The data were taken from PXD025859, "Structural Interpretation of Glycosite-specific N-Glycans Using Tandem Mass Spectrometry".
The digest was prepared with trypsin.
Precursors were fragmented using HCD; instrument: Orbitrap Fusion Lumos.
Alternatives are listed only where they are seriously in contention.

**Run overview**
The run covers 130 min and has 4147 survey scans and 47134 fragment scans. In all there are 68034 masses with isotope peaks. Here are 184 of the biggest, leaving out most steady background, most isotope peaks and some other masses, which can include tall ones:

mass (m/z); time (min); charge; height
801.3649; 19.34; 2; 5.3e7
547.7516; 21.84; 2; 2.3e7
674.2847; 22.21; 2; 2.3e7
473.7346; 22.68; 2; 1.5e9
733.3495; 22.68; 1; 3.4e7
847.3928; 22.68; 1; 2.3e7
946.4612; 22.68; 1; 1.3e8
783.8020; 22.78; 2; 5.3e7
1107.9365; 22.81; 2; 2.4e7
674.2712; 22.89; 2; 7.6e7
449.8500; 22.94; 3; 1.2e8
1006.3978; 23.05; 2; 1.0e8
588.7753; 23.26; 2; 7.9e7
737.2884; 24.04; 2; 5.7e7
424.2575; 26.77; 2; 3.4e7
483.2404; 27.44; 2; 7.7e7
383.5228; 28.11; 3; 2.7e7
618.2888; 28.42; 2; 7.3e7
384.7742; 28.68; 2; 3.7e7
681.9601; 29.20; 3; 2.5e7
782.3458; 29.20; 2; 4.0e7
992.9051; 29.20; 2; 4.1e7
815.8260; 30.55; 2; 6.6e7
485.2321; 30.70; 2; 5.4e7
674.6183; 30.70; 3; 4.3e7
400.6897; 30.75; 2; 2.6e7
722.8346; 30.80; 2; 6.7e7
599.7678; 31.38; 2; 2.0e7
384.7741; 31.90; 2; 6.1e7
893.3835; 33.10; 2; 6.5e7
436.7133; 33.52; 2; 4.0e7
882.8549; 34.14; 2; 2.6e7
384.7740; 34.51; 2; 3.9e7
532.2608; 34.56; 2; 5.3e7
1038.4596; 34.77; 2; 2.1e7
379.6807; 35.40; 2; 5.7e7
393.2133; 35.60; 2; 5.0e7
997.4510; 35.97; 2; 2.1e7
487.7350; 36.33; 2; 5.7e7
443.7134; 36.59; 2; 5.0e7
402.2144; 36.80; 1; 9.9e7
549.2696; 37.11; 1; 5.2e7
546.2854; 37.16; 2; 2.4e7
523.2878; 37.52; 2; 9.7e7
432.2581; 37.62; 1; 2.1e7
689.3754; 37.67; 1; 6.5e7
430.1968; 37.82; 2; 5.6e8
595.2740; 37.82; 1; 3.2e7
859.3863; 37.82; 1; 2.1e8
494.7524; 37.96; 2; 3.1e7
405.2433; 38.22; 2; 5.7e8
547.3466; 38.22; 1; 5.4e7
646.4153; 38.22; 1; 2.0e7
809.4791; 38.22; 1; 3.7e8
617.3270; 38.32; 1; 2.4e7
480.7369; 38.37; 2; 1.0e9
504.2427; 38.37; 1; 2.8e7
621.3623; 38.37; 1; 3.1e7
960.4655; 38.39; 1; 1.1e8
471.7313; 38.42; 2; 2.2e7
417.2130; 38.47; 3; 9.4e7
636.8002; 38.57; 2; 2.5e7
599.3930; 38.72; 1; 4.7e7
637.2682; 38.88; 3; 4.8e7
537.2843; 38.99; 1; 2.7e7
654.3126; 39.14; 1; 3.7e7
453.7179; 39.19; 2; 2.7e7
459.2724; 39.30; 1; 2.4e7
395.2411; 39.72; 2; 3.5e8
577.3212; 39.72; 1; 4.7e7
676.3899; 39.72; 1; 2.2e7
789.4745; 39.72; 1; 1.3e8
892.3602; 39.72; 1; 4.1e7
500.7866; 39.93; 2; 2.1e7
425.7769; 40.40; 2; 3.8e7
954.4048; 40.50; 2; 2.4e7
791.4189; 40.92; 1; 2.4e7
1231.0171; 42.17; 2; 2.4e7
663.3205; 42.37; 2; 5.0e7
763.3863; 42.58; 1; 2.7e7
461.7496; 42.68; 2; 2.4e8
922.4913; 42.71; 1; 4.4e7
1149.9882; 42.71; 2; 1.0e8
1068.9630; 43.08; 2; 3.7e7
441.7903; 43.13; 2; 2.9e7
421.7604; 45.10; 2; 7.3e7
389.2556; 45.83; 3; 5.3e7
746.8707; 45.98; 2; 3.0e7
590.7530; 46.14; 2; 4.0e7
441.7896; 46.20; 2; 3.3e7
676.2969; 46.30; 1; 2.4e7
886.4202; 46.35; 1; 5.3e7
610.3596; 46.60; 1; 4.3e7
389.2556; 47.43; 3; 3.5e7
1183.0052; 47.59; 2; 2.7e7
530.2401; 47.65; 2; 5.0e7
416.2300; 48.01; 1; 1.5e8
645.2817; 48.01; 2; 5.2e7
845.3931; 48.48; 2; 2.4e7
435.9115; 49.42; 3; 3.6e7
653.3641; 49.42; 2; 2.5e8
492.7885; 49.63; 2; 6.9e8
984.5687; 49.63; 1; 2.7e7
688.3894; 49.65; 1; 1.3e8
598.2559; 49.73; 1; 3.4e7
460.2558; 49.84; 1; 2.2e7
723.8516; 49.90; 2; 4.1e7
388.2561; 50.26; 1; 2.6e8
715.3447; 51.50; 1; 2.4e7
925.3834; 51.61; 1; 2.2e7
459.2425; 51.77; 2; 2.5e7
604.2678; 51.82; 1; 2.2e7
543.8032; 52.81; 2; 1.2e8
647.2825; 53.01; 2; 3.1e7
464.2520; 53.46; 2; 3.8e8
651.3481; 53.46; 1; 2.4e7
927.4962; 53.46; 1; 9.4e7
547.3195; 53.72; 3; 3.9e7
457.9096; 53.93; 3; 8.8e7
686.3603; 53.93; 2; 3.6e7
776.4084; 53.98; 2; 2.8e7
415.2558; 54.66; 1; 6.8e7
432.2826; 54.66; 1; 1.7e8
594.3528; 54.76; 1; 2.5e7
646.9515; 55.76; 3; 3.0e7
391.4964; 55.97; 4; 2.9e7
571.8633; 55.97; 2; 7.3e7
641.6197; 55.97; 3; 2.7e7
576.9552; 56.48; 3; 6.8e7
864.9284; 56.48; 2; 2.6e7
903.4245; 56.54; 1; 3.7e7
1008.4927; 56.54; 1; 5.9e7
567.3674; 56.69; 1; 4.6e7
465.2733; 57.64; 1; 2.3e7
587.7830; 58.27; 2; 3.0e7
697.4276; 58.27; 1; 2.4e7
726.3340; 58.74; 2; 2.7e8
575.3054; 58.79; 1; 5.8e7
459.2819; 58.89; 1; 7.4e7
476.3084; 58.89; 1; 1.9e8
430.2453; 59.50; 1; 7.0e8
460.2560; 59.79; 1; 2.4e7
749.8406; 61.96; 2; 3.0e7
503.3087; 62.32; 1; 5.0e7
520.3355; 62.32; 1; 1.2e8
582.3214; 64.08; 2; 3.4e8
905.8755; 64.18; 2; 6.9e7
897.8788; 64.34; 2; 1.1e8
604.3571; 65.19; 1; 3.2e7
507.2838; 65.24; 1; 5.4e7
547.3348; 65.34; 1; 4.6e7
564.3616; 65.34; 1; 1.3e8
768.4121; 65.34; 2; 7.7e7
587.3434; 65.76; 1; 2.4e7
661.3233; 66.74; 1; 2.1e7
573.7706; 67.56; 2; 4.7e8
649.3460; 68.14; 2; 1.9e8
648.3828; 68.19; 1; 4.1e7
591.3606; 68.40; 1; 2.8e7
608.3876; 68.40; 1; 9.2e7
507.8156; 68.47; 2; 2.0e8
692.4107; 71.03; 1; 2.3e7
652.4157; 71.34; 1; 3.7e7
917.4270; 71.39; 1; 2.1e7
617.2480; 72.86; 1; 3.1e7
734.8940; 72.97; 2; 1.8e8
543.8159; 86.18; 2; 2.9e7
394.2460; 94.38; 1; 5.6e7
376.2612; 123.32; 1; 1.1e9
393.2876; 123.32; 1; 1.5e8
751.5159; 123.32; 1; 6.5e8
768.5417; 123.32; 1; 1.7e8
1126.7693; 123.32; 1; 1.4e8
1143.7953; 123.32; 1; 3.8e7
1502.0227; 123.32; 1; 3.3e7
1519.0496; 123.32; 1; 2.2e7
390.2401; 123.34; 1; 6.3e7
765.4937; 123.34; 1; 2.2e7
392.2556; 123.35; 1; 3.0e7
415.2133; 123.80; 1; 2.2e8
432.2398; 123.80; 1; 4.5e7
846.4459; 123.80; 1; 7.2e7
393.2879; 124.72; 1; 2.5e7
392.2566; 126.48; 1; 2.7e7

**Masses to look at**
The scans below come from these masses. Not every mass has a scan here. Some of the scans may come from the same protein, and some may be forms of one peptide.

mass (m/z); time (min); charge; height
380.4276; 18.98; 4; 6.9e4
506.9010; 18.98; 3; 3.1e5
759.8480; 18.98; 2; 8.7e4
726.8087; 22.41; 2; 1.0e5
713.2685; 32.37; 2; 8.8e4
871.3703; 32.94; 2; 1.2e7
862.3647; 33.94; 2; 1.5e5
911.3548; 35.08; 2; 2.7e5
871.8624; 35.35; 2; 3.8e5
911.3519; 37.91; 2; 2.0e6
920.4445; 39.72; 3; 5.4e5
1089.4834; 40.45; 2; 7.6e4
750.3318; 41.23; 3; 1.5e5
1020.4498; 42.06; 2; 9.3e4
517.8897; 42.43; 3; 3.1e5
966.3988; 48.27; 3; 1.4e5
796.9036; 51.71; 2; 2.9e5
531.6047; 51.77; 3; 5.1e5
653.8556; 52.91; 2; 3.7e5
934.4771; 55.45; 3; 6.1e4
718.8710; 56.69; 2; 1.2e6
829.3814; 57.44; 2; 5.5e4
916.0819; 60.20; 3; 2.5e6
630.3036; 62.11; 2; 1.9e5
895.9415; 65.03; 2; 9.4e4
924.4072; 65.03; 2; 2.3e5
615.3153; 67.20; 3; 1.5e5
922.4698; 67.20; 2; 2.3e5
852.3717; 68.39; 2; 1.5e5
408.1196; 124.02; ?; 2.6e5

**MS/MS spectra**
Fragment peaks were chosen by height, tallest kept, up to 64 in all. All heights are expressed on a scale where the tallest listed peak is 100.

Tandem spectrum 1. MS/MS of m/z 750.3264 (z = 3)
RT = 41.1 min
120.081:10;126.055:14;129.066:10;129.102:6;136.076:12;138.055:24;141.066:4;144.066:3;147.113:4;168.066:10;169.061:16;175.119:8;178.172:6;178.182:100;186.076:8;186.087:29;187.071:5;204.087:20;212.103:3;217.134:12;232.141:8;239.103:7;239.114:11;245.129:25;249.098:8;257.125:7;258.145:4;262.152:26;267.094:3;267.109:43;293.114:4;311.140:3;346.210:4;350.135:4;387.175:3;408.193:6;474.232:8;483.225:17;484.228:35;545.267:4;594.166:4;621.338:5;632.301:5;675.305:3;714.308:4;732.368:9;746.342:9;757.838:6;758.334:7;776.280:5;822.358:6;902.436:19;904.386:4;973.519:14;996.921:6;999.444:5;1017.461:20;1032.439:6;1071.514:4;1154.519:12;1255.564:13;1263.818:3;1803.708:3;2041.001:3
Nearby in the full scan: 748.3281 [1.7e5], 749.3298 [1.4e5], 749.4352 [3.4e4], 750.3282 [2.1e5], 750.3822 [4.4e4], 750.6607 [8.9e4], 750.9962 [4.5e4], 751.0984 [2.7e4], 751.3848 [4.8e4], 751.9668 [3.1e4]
Assigned peaks:
mz,ion
175.119,y1
262.152,y2
474.232,y4
545.267,y5
632.301,y6
746.342,y7
902.436,y9
1017.461,y10
1154.519,y11
1255.564,y12
757.838,y14^2
822.358,y15^2
996.921,y18^2
1032.439,y19^2
186.087,b2
257.125,b3
999.444,y10-H2O
169.061,b2-NH3
239.114,b3-H2O
350.135,GEY internal
136.076,immonium Y
758.334,y14^2 M+1
Call: GQAGEYEC(cam)VTHN(deam)GVNSAPDSR - 99%

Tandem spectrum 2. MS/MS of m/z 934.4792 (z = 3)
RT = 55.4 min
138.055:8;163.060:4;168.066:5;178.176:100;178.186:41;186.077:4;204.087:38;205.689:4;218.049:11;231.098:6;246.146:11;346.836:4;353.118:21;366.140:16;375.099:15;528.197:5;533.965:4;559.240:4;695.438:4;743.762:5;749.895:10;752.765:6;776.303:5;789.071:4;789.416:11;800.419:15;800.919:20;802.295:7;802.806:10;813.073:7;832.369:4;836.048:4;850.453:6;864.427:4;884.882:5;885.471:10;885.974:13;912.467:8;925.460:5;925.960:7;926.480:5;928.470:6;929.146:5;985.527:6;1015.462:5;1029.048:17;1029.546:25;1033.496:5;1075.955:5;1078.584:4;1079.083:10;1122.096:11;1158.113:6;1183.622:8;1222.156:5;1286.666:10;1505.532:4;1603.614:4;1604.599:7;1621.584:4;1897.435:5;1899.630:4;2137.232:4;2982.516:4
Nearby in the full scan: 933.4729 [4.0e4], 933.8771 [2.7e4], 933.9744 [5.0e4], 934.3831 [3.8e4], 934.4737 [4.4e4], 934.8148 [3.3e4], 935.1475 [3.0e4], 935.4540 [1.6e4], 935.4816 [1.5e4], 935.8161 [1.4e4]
Assigned peaks:
mz,ion
749.895,y15^2
800.419,y16^2
885.471,y18^2
985.527,y20^2
1029.048,y21^2
1078.584,y22^2
1122.096,y23^2
231.098,b2
559.240,b6
832.369,b9
928.470,precursor-H2O^3
800.919,y16^2 M+1
885.974,y18^2 M+1
1029.546,y21^2 M+1
1079.083,y22^2 M+1
Call: TEEGAASVSSLAVTPSPATDSSDKAPVVK - 90%

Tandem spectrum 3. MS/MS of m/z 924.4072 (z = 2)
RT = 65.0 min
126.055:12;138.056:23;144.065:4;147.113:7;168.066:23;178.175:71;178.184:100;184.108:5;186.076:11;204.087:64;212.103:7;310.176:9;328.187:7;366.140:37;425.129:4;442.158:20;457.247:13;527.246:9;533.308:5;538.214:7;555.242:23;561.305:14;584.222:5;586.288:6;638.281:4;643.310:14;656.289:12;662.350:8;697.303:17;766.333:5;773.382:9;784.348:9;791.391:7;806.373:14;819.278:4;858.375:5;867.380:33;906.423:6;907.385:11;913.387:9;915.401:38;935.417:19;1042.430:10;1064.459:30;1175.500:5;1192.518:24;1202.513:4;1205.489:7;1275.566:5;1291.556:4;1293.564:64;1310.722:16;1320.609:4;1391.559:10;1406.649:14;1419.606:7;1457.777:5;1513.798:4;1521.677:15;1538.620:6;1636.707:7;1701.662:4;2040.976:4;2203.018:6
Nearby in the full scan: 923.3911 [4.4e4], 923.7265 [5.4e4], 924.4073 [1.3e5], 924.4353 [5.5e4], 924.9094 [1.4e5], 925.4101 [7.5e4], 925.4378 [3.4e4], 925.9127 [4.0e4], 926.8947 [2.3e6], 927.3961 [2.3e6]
Assigned peaks:
mz,ion
147.113,y1
310.176,y2
457.247,y3
586.288,y4
643.310,y5
806.373,y6
935.417,y7
1064.459,y8
1192.518,y9
1293.564,y10
1406.649,y11
1521.677,y12
1636.707,y13
867.380,y14^2
212.103,b2
442.158,b4
555.242,b5
656.289,b6
784.348,b7
913.387,b8
1042.430,b9
1205.489,b10
1391.559,b12
1538.620,b13
1175.500,y9-NH3
858.375,y14-H2O^2
425.129,b4-NH3
538.214,b5-NH3
638.281,b6-H2O
766.333,b7-H2O
184.108,a2
527.246,a5
915.401,precursor-H2O^2
Call: NPDDITQEEYGEFYK - 99%

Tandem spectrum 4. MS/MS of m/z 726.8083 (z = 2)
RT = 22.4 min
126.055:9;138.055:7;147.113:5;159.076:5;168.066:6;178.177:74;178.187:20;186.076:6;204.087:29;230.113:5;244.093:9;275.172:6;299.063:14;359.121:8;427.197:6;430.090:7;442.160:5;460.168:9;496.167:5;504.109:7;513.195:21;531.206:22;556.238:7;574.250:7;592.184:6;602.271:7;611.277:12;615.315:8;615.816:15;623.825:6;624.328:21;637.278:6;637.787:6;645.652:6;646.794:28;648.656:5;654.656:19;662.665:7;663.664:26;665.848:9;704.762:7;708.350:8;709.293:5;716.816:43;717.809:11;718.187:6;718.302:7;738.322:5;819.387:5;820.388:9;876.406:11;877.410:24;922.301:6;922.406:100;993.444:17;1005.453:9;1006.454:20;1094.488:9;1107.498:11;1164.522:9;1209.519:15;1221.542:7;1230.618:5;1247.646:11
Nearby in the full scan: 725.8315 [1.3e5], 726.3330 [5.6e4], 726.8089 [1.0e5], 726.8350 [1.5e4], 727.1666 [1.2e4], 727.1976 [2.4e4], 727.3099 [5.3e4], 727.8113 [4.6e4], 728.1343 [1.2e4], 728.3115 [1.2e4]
Assigned peaks:
mz,ion
637.278,y5
738.322,y6
922.406,y8
993.444,y9
1094.488,y10
1209.519,y11
244.093,b2
359.121,b3
460.168,b4
531.206,b5
442.160,b4-H2O
513.195,b5-H2O
Call: NEDTAPSTC(cam)QSSR - 99%

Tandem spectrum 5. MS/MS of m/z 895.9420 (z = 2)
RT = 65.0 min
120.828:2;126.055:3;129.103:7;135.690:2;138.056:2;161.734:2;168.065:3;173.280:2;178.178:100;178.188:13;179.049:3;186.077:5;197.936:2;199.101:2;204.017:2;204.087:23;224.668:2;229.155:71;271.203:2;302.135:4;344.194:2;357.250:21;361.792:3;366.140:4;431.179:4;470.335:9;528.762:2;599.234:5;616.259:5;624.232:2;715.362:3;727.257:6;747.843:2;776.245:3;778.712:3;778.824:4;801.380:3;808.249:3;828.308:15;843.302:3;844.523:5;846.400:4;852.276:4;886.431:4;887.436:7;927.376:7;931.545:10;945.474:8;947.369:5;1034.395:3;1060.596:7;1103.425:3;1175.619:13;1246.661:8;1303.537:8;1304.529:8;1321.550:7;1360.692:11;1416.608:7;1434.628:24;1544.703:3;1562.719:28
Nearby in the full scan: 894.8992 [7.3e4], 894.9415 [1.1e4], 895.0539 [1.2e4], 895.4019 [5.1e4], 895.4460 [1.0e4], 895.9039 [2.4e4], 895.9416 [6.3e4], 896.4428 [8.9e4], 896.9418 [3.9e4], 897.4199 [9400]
Assigned peaks:
mz,ion
229.155,y2
357.250,y3
470.335,y4
844.523,y8
931.545,y9
1060.596,y10
1175.619,y11
1246.661,y12
1360.692,y13
302.135,b3
431.179,b4
616.259,b6
947.369,b9
1034.395,b10
1321.550,b13
1434.628,b14
1562.719,b15
599.234,b6-NH3
843.302,b8-NH3
1103.425,b11-H2O
1303.537,b13-H2O
1304.529,b13-NH3
1416.608,b14-H2O
1544.703,b15-H2O
887.436,precursor-NH3^2
Call: SDVENADESSSSILKPL - 99%

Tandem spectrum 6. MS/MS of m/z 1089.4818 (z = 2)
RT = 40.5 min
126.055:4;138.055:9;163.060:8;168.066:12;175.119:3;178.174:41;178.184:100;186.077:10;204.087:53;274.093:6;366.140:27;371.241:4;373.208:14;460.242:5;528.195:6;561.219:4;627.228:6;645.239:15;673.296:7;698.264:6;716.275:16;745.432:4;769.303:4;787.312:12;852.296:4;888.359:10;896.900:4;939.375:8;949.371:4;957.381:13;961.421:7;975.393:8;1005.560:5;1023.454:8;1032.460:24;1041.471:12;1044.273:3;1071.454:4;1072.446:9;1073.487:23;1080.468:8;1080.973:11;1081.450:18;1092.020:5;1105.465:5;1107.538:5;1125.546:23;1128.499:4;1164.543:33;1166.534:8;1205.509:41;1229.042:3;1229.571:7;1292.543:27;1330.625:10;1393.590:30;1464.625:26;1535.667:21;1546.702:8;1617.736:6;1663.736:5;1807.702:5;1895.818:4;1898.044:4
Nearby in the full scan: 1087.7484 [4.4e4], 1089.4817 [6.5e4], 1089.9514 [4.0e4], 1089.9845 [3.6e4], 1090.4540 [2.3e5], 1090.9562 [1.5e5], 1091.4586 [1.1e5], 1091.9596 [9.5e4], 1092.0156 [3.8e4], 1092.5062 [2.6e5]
Assigned peaks:
mz,ion
175.119,y1
371.241,y3
1073.487,y9
1229.571,y11
1330.625,y12
1546.702,y14
1617.736,y15
561.219,b5
949.371,b9
1105.465,b11
1807.702,b17
1080.468,precursor-H2O^2
1080.973,precursor-NH3^2
Call: EQSSEASETGVSENEENPVR - 90%

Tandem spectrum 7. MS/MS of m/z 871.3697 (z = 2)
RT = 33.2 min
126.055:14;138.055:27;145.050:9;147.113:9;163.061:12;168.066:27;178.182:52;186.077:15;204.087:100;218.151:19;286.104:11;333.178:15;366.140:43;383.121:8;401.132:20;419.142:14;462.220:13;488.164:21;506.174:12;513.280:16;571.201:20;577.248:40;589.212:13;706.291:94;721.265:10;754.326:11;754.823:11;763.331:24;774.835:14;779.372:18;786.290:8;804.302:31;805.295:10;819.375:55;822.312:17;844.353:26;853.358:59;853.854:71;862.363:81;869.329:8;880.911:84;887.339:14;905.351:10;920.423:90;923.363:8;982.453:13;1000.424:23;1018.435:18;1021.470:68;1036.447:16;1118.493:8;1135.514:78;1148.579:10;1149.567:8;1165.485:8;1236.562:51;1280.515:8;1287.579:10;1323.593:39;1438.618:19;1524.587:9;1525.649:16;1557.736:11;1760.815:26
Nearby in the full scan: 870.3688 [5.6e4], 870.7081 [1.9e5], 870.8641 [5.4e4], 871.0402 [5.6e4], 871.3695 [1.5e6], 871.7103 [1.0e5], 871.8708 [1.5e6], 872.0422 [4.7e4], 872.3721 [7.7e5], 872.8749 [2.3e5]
Assigned peaks:
mz,ion
147.113,y1
218.151,y2
333.178,y3
462.220,y4
577.248,y5
706.291,y6
819.375,y7
920.423,y8
1021.470,y9
1135.514,y10
1236.562,y11
1323.593,y12
1438.618,y13
1525.649,y14
763.331,y14^2
419.142,b4
506.174,b5
721.265,b7
822.312,b8
923.363,b9
1036.447,b10
1165.485,b11
1280.515,b12
1524.587,b14
1118.493,y10-NH3
754.326,y14-H2O^2
754.823,y14-NH3^2
286.104,b3-H2O
401.132,b4-H2O
488.164,b5-H2O
589.212,b6-H2O
804.302,b8-H2O
905.351,b9-H2O
1018.435,b10-H2O
862.363,precursor-H2O^2
Call: ESSDSTNTTIEDEDAK - 99%

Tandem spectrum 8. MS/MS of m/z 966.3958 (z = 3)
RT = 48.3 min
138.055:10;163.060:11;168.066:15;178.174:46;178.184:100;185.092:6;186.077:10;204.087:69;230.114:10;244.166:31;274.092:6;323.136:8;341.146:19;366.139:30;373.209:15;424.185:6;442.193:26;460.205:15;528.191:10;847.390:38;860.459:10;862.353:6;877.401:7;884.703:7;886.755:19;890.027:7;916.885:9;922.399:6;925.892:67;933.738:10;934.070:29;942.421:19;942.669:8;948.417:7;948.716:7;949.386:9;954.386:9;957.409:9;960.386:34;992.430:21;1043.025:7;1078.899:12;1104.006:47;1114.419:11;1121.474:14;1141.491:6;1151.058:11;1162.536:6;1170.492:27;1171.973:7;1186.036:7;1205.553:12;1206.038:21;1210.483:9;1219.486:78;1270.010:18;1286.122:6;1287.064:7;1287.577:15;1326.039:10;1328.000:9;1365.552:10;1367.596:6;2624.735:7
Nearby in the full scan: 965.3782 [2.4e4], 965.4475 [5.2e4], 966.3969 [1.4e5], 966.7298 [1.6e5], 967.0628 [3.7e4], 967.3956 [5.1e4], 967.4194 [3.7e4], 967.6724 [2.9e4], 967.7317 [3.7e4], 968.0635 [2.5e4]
Assigned peaks:
mz,ion
244.166,y2
373.209,y3
877.401,y7
992.430,y8
1121.474,y9
1365.552,y11
1078.899,y17^2
1114.419,y18^2
1219.486,y20^2
1270.010,y21^2
460.205,b4
1170.492,y20-H3PO4^2
1210.483,y20-H2O^2
341.146,b3-H2O
442.193,b4-H2O
933.738,precursor-H3PO4^3
960.386,precursor-H2O^3
934.070,precursor-H3PO4^3 M+1
Call: ETQTPLATHQS(ph)EEDEEDEEM(ox)VEPK - 55% or ETQTPLAT(ph)HQSEEDEEDEEM(ox)VEPK - 30%
Localization is not certain.

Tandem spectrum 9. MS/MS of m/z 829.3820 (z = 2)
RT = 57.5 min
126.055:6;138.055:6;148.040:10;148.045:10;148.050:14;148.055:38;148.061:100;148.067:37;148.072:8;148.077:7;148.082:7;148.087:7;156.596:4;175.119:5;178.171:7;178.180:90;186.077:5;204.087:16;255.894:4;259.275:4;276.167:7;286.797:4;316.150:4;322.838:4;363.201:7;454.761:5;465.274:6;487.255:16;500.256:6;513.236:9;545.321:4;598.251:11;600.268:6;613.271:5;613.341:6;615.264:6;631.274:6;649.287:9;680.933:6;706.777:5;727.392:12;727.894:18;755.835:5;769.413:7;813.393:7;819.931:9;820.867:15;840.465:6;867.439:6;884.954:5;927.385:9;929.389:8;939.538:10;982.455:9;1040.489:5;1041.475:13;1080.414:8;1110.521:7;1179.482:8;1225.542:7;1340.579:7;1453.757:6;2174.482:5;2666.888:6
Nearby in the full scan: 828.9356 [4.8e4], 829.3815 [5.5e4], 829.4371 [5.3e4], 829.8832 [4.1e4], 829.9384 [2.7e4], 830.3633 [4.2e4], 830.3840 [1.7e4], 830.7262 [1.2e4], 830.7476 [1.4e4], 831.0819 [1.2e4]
Assigned peaks:
mz,ion
175.119,y1
276.167,y2
867.439,y7
982.455,y8
1110.521,y9
1225.542,y10
613.271,y10^2
1340.579,y11
755.835,y13^2
1179.482,b10-NH3
820.867,precursor-NH3^2
Call: FGIDDQDYQNSVTR - 90%

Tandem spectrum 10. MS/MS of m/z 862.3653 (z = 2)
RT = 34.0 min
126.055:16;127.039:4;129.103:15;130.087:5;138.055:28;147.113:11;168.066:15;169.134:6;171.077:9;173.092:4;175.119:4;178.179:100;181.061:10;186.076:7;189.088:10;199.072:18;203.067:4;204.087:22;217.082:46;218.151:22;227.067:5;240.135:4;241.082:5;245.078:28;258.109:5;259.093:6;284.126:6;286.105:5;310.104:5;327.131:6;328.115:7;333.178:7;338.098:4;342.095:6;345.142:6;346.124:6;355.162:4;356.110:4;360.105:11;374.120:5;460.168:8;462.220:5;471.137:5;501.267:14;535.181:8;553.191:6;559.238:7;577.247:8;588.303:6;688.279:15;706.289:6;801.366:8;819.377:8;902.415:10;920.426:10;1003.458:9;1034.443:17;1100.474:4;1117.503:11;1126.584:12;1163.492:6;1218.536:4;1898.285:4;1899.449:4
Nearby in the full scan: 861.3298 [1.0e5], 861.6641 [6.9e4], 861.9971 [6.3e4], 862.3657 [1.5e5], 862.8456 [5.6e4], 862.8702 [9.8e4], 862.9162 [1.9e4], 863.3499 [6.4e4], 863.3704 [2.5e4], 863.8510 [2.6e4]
Assigned peaks: -
Call: no peptide assigned

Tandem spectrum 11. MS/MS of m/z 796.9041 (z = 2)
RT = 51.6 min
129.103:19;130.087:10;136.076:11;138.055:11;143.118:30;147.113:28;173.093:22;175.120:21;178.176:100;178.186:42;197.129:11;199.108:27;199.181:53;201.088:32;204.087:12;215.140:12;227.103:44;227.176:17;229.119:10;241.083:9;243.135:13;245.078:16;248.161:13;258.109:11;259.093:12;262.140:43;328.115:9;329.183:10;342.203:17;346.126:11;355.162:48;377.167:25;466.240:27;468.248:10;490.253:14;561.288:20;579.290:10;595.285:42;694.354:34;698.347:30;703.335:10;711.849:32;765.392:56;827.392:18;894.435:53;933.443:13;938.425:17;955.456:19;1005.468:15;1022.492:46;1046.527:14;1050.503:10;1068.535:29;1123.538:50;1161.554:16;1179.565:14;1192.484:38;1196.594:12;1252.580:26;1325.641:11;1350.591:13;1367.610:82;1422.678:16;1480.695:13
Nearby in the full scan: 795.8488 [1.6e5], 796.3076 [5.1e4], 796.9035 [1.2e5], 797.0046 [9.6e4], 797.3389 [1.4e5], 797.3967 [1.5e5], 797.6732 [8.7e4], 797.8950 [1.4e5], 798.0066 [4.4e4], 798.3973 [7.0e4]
Assigned peaks:
mz,ion
147.113,y1
262.140,y2
377.167,y3
490.253,y4
561.288,y5
698.347,y6
827.392,y7
955.456,y8
1068.535,y9
1196.594,y10
1325.641,y11
1422.678,y12
711.849,y12^2
129.103,y1-H2O
130.087,y1-NH3
938.425,y8-NH3
1179.565,y10-NH3
703.335,y12-NH3^2
143.118,a2
355.162,PEQ internal
468.248,LPEQ internal
Call: GLPEQLQEHAIDDK - 99%

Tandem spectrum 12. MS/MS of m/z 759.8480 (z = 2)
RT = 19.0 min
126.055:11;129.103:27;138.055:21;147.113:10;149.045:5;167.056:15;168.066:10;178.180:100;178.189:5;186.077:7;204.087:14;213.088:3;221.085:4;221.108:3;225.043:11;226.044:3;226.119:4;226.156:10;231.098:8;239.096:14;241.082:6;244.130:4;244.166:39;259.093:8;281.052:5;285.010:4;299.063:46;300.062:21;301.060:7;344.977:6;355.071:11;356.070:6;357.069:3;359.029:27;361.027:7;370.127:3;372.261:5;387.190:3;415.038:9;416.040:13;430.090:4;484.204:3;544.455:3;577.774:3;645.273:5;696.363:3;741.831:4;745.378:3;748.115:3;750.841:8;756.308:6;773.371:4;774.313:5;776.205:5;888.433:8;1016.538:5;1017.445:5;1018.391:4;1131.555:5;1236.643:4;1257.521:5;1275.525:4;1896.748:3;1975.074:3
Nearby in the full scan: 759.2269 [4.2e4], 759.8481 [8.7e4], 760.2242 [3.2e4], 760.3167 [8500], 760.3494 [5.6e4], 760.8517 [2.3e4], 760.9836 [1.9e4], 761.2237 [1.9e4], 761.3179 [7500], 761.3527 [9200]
Assigned peaks:
mz,ion
147.113,y1
244.166,y2
372.261,y3
745.378,y6
888.433,y7
1016.538,y8
1131.555,y9
259.093,b2
774.313,b6
1018.391,b8
1275.525,b10
129.103,y1-H2O
226.156,y2-H2O
241.082,b2-H2O
370.127,b3-H2O
756.308,b6-H2O
1257.521,b10-H2O
231.098,a2
750.841,precursor-H2O^2
387.190,DKE(me) internal
Call: EEEDKE(me)DEEKPK - 90%

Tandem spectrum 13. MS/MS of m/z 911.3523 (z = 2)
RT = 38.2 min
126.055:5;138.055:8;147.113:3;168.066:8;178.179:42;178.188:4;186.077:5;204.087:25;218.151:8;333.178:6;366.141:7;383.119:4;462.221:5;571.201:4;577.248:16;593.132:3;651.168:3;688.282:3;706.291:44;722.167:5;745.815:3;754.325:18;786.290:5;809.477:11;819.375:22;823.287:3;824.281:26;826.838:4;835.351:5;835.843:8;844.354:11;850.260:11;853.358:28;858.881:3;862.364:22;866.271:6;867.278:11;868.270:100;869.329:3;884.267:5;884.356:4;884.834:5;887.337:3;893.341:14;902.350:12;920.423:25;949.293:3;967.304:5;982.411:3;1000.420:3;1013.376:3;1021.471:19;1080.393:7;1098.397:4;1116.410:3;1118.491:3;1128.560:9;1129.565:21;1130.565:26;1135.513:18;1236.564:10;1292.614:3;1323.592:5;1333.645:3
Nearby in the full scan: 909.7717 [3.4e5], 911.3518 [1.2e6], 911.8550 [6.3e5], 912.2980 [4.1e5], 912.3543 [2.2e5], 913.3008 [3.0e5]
Against scan 7, the neutral mass is about 79.97 Da heavier. Recurring here: scan 7's y5, y6, y7, y8, y9, y10, y11 and y12. Shifted by that mass: scan 7's b10 to 1116.410.
Assigned peaks:
mz,ion
147.113,y1
218.151,y2
333.178,y3
462.221,y4
577.248,y5
706.291,y6
819.375,y7
920.423,y8
1021.471,y9
1135.513,y10
1236.564,y11
1323.592,y12
1116.410,b10
688.282,y6-H2O
1118.491,y10-NH3
754.325,y14-H3PO4^2
884.267,b8-H2O
1098.397,b10-H2O
862.364,precursor-H3PO4^2
902.350,precursor-H2O^2
Call: ESS(ph)DSTNTTIEDEDAK - 75% or ES(ph)SDSTNTTIEDEDAK - 15%
Localization is not certain.

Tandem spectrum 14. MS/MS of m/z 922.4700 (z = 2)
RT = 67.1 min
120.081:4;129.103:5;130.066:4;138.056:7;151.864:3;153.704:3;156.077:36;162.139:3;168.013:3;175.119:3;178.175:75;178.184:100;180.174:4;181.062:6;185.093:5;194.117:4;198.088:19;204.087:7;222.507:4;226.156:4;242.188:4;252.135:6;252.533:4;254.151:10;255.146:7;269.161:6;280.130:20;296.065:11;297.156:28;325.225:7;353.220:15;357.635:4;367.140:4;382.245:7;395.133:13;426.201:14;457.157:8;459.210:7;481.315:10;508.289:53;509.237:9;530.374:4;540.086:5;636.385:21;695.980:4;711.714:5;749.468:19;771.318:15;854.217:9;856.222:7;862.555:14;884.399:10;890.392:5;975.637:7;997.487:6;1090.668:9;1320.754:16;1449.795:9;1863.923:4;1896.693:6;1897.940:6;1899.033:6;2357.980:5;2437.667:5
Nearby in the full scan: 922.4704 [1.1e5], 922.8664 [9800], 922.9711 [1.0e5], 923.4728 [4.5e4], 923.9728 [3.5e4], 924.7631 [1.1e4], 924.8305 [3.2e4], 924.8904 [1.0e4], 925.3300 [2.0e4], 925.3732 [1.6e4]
Assigned peaks:
mz,ion
156.077,y1
255.146,y2
508.289,y5
636.385,y6
749.468,y7
862.555,y8
975.637,y9
1090.668,y10
1320.754,y12
1449.795,y13
296.065,b2
395.133,b3
198.088,b2-H3PO4
297.156,b3-H3PO4
426.201,b4-H3PO4
771.318,b7-H3PO4
884.399,b8-H3PO4
997.487,b9-H3PO4
367.140,a3
226.156,KP internal
242.188,LK internal
254.151,PGV internal
353.220,PGVV internal
382.245,KPGV internal
459.210,VETE internal
Call: S(ph)QVETEDLILKPGVVH - 99%

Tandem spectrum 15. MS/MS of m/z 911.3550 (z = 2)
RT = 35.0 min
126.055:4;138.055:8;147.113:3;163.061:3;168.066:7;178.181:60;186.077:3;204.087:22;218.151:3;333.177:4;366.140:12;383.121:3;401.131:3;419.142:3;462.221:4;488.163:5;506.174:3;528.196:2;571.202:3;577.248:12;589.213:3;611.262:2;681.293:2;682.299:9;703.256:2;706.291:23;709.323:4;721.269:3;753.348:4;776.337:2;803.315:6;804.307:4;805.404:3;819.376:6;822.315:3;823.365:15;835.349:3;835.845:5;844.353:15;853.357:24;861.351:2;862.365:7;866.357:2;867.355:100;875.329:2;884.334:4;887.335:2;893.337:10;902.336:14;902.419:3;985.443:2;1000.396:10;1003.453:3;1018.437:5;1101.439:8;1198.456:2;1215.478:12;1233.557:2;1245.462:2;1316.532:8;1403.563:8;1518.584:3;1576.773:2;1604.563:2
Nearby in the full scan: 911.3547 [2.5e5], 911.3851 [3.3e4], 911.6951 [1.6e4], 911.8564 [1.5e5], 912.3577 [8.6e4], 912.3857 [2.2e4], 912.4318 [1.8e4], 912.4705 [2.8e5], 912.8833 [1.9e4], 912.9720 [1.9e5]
Compared with scan 7, this peptide measures about 79.97 Da heavier. Shared peaks include scan 7's b8, y1, y2, y3, y4, y5, y6 and y7. Moved by the same mass: that scan's b11 to 1245.462, b14 to 1604.563, y8 to 1000.396, y9 to 1101.439, y10 to 1215.478.
Assigned peaks:
mz,ion
147.113,y1
218.151,y2
333.177,y3
462.221,y4
577.248,y5
706.291,y6
819.376,y7
1000.396,y8
1101.439,y9
1215.478,y10
1316.532,y11
1403.563,y12
1518.584,y13
803.315,y14^2
419.142,b4
506.174,b5
721.269,b7
822.315,b8
1245.462,b11
1604.563,b14
902.419,y8-H3PO4
1003.453,y9-H3PO4
1198.456,y10-NH3
401.131,b4-H2O
488.163,b5-H2O
589.213,b6-H2O
703.256,b7-H2O
804.307,b8-H2O
1018.437,b10-H3PO4
862.365,precursor-H3PO4^2
Call: ESSDSTNTT(ph)IEDEDAK - 98%

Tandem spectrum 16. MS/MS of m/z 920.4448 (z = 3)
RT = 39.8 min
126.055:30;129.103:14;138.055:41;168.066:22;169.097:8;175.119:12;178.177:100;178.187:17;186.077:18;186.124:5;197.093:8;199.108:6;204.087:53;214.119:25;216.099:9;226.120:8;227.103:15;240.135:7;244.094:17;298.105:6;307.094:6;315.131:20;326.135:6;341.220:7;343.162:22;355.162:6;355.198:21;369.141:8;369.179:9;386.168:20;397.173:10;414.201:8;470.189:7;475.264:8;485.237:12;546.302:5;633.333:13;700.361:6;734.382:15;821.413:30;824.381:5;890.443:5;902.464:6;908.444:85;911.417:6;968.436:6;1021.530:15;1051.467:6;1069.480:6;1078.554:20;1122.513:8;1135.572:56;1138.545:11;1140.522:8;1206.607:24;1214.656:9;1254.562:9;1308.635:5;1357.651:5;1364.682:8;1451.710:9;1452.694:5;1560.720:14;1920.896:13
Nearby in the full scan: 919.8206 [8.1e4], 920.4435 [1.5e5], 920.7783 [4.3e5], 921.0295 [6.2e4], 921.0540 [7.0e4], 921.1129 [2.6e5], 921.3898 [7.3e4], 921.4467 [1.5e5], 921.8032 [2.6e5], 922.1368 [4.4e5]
Assigned peaks:
mz,ion
175.119,y1
475.264,y4
546.302,y5
633.333,y6
734.382,y7
821.413,y8
908.444,y9
1021.530,y10
1078.554,y11
1135.572,y12
1206.607,y13
1364.682,y15
1451.710,y16
1920.896,y20
214.119,b2
343.162,b3
414.201,b4
485.237,b5
890.443,y9-H2O
197.093,b2-NH3
326.135,b3-NH3
397.173,b4-NH3
186.124,a2
169.097,AP internal
199.108,PE-CO internal
216.099,NE-CO internal
226.120,PQ internal
227.103,PE internal
240.135,AAP internal
244.094,NE internal
315.131,NEA internal
355.162,PQE internal
355.198,PEK internal
369.179,EAAP internal
386.168,NEAA internal
470.189,PQED internal
Call: VNEAAPEKPQEDSGTAGGISSTSASVNR - 99%

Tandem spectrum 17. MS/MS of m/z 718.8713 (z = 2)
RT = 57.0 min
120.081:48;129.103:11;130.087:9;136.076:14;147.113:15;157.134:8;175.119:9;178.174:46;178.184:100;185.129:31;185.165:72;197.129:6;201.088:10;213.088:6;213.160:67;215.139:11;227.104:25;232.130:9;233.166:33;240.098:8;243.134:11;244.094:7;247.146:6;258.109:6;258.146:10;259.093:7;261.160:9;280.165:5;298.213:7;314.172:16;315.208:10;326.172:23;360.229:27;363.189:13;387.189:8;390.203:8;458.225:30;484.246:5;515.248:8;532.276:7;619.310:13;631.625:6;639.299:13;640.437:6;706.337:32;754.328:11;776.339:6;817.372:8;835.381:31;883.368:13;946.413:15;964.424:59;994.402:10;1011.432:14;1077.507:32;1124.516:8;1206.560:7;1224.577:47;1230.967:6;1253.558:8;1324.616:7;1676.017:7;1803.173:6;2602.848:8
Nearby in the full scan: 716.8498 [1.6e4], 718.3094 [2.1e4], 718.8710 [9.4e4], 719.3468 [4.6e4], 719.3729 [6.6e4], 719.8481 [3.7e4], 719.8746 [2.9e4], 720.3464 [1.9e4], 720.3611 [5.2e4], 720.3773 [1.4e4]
Assigned peaks:
mz,ion
147.113,y1
532.276,y4
619.310,y5
706.337,y6
835.381,y7
964.424,y8
1077.507,y9
1224.577,y10
213.160,b2
360.229,b3
129.103,y1-H2O
130.087,y1-NH3
258.146,y2-H2O
387.189,y3-NH3
515.248,y4-NH3
817.372,y7-H2O
946.413,y8-H2O
1206.560,y10-H2O
185.165,a2
215.139,LE-CO internal
233.166,FL-CO internal
240.098,QE-H2O internal
243.134,LE internal
247.146,VF internal
258.109,QE internal
259.093,EE internal
261.160,FL internal
390.203,FLE internal
120.081,immonium F
Call: IVFLEESSQQEK - 99%

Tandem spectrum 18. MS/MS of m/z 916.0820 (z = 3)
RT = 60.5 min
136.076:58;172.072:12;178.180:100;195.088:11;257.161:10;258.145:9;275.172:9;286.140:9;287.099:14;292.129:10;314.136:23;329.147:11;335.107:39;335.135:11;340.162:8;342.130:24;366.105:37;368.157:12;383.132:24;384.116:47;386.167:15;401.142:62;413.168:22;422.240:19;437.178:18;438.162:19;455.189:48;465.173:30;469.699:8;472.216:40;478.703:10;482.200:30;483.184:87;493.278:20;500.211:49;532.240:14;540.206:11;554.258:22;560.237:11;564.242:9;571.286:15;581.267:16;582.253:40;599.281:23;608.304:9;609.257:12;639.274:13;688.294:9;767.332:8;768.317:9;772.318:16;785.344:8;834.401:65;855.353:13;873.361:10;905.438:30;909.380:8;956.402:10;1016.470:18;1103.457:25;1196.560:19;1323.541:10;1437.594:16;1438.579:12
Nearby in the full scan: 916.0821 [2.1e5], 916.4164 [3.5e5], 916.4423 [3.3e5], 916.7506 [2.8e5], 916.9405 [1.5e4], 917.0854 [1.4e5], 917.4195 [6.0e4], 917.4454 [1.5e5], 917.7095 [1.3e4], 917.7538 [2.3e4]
Assigned peaks:
mz,ion
1196.560,y10
582.253,b6
564.242,b6-H2O
767.332,b15-NH3^2
136.076,immonium Y
Call: QGTTHGQ(deam)TGDTTRHAHYGYGQSTQR - 20% or QGTTHGQTGDTTRHAHYGYGQSTQR isolated at M+1 - 10% or Q(deam)GTTHGQTGDTTRHAHYGYGQSTQR - 5%

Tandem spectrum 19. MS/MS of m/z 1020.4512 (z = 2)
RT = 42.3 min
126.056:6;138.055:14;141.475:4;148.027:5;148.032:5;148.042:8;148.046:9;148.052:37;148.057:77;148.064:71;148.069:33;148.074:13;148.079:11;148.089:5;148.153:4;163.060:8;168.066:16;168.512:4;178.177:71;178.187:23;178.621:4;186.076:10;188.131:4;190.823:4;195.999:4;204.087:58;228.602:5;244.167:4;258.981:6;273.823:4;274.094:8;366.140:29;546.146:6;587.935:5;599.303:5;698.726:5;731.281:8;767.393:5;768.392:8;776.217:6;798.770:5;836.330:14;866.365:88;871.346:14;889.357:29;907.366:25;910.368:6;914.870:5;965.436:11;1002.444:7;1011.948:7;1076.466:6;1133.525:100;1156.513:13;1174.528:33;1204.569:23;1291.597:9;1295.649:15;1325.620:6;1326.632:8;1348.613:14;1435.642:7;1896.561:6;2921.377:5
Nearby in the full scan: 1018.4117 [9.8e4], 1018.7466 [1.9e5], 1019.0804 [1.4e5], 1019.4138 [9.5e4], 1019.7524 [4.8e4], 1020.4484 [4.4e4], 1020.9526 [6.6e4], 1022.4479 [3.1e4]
Assigned peaks:
mz,ion
244.167,y2
866.365,y8
965.436,y9
1133.525,y11
1204.569,y12
1291.597,y13
1348.613,y14
1435.642,y15
836.330,b9
907.366,b10
1174.528,b13
768.392,y8-H3PO4
731.281,b8-H2O
889.357,b10-H2O
1156.513,b13-H2O
1011.948,precursor-NH3^2
Call: AETSESSGSAPAVPEASAS(ph)PK - 70% or AETSESSGSAPAVPEAS(ph)ASPK - 20%
Localization is not certain.

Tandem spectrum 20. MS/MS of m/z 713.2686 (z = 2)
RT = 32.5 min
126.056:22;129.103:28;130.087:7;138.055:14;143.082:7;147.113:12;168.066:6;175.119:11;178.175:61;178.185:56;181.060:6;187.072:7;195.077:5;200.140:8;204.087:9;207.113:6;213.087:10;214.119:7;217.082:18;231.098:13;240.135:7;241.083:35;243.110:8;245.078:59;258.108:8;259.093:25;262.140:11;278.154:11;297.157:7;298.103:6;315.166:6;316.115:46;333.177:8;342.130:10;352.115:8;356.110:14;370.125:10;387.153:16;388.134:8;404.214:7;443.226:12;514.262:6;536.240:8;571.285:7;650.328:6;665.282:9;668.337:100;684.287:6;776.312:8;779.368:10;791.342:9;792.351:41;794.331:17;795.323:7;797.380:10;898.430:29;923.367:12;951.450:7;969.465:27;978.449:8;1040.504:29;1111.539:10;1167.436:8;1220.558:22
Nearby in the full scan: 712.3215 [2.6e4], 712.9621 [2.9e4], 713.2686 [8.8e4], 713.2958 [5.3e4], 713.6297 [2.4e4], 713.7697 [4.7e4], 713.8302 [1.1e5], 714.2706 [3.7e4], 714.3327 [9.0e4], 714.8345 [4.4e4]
Assigned peaks:
mz,ion
147.113,y1
278.154,y2
536.240,y4
665.282,y5
794.331,y6
923.367,y7
1167.436,y9
259.093,b2
129.103,y1-H2O
130.087,y1-NH3
776.312,y6-H2O
241.083,b2-H2O
356.110,b3-H2O
231.098,a2
Call: EEDEEEEEEMK - 99%

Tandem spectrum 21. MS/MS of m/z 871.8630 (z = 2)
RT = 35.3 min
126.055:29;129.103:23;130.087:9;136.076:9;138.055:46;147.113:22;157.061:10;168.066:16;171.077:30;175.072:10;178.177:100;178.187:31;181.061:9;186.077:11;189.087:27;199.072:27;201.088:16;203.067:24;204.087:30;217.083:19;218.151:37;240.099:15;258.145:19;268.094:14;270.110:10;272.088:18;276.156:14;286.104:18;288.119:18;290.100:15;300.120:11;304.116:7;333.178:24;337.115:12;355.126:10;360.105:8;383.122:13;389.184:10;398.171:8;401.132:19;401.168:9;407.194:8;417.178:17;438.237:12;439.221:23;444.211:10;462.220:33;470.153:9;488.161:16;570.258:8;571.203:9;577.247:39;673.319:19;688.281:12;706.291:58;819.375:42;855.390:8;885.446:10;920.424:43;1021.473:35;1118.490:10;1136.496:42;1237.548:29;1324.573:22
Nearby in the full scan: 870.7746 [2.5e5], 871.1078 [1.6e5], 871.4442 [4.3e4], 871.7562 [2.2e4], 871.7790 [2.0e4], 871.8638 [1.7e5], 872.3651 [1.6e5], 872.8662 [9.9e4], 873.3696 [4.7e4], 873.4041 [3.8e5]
Relative to scan 7, the neutral mass is about 0.99 Da heavier. Recurring here: that scan's y2, y3, y4, y5, y6, y7, y8 and y9. Shifted by that mass: that scan's y10 to 1136.496, y11 to 1237.548, y12 to 1324.573.
Assigned peaks:
mz,ion
147.113,y1
218.151,y2
333.178,y3
462.220,y4
577.247,y5
706.291,y6
819.375,y7
920.424,y8
1021.473,y9
1136.496,y10
1237.548,y11
1324.573,y12
217.083,b2
304.116,b3
129.103,y1-H2O
130.087,y1-NH3
444.211,y4-H2O
688.281,y6-H2O
1118.490,y10-H2O
199.072,b2-H2O
286.104,b3-H2O
401.132,b4-H2O
488.161,b5-H2O
189.087,a2
157.061,SS-H2O internal
175.072,SS internal
203.067,SD internal
272.088,SSD-H2O internal
290.100,SSD internal
360.105,DED internal
Call: ESSDSTN(deam)TTIEDEDAK - 99%

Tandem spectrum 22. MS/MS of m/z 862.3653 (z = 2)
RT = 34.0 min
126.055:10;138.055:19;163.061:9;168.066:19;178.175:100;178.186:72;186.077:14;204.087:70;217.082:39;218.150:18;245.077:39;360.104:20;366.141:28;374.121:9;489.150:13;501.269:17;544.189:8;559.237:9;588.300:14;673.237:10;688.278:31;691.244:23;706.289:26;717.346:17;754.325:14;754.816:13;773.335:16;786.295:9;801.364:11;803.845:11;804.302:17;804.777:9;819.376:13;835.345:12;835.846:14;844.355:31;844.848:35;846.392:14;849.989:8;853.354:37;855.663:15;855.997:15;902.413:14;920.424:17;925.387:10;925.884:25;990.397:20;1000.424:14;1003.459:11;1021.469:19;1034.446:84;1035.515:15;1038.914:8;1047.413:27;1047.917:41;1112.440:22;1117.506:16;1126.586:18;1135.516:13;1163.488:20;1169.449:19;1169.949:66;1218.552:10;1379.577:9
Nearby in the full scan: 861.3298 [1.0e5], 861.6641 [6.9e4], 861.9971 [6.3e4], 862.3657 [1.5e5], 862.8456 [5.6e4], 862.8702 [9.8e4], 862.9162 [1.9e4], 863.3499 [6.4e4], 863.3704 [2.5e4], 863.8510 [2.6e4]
Assigned peaks:
mz,ion
218.150,y2
706.289,y6
819.376,y7
920.424,y8
1021.469,y9
1135.516,y10
1218.552,y11
754.325,y14^2
217.082,b2
804.302,b8
559.237,y5-H2O
688.278,y6-H2O
801.364,y7-H2O
902.413,y8-H2O
1003.459,y9-H2O
1117.506,y10-H2O
786.295,b8-H2O
1000.424,b10-H2O
853.354,precursor-H2O^2
360.104,DED internal
374.121,EDE internal
489.150,EDED internal
Call: ESSDST(-h2o)NTTIEDEDAK - 45% or ESSD(-h2o)STNTTIEDEDAK - 30% or ESS(-h2o)DSTNTTIEDEDAK - 5% or ESSDS(-h2o)TNTTIEDEDAK - 5%
Localization is not certain.

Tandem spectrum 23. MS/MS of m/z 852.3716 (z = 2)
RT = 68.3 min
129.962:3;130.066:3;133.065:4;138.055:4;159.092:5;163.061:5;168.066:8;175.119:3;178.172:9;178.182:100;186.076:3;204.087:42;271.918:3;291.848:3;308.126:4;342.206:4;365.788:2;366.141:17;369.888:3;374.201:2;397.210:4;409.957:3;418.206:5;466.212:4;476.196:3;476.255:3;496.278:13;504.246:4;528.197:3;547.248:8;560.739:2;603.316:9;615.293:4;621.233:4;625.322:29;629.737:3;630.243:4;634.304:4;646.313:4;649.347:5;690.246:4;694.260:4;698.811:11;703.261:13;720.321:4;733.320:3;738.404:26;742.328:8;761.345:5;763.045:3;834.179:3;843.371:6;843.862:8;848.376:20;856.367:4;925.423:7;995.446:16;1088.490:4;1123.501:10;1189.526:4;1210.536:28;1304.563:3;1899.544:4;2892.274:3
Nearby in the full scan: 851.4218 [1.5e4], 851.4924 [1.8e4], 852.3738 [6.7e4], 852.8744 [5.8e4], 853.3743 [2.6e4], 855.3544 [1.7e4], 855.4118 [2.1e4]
Assigned peaks:
mz,ion
175.119,y1
418.206,y3
547.248,y4
646.313,y5
761.345,y6
848.376,y7
995.446,y8
1123.501,y9
1210.536,y10
698.811,y11^2
742.328,y12^2
308.126,b3
856.367,b7
733.320,y12-H2O^2
476.196,b4-H2O
843.371,precursor-H2O^2
843.862,precursor-NH3^2
159.092,immonium W
Call: GYSWSQFSDVEENR - 99%

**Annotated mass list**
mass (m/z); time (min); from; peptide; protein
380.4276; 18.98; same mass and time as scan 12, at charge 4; EEEDKE(me)DEEKPK; Hsp90ab1
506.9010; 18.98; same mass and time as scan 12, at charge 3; EEEDKE(me)DEEKPK; Hsp90ab1
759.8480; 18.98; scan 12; EEEDKE(me)DEEKPK; Hsp90ab1
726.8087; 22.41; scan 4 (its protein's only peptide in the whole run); NEDTAPSTC(cam)QSSR; Sphkap (rests on one peptide)
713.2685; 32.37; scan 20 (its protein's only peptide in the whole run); EEDEEEEEEMK; Nectin2 (or a close relative) (rests on one peptide)
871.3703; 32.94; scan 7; ESSDSTNTTIEDEDAK; Camk2b
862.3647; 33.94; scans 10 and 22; ESSDST(-h2o)NTTIEDEDAK (site uncertain); Camk2b
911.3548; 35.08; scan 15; ESSDSTNTT(ph)IEDEDAK; Camk2b
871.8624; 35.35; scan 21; ESSDSTN(deam)TTIEDEDAK; Camk2b
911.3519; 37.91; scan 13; ESS(ph)DSTNTTIEDEDAK (site uncertain); Camk2b
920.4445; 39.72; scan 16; VNEAAPEKPQEDSGTAGGISSTSASVNR; Ubr4
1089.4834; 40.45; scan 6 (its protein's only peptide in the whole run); EQSSEASETGVSENEENPVR; Pds5a (rests on one peptide)
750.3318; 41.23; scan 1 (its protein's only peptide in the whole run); GQAGEYEC(cam)VTHN(deam)GVNSAPDSR; Iglon5 (rests on one peptide)
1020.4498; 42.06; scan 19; AETSESSGSAPAVPEASAS(ph)PK (site uncertain); Mecp2 (or a close relative)
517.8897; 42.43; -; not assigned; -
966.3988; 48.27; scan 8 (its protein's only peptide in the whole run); ETQTPLATHQS(ph)EEDEEDEEM(ox)VEPK (site uncertain); Dync1i1 (rests on one peptide)
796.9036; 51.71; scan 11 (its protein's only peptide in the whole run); GLPEQLQEHAIDDK; Safb (rests on one peptide)
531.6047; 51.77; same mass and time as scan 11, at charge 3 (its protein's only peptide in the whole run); GLPEQLQEHAIDDK; Safb (rests on one peptide)
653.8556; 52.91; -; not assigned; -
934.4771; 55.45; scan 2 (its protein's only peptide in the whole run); TEEGAASVSSLAVTPSPATDSSDKAPVVK; P33monox (rests on one peptide)
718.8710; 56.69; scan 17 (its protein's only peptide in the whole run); IVFLEESSQQEK; Gda (rests on one peptide)
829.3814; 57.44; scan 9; FGIDDQDYQNSVTR; Pip4k2b
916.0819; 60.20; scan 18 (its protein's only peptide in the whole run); QGTTHGQ(deam)TGDTTRHAHYGYGQSTQR (only a guess); FLG2 of Homo sapiens, a contaminant, if the peptide is right (rests on one peptide)
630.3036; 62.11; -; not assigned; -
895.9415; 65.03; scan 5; SDVENADESSSSILKPL; Slc4a4
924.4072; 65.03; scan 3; NPDDITQEEYGEFYK; Hsp90ab1
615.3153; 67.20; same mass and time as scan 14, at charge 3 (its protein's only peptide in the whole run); S(ph)QVETEDLILKPGVVH; Aqp4 (rests on one peptide)
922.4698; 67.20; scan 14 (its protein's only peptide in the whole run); S(ph)QVETEDLILKPGVVH; Aqp4 (rests on one peptide)
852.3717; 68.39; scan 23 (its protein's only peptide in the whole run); GYSWSQFSDVEENR; Bcl2l1 (rests on one peptide)
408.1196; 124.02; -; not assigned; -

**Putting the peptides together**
- Scans 3 and 12: 2 peptides of Heat shock protein HSP 90-beta (Hsp90ab1, P11499). These scans cover residues 238-249 and 292-306 of its 724 residues.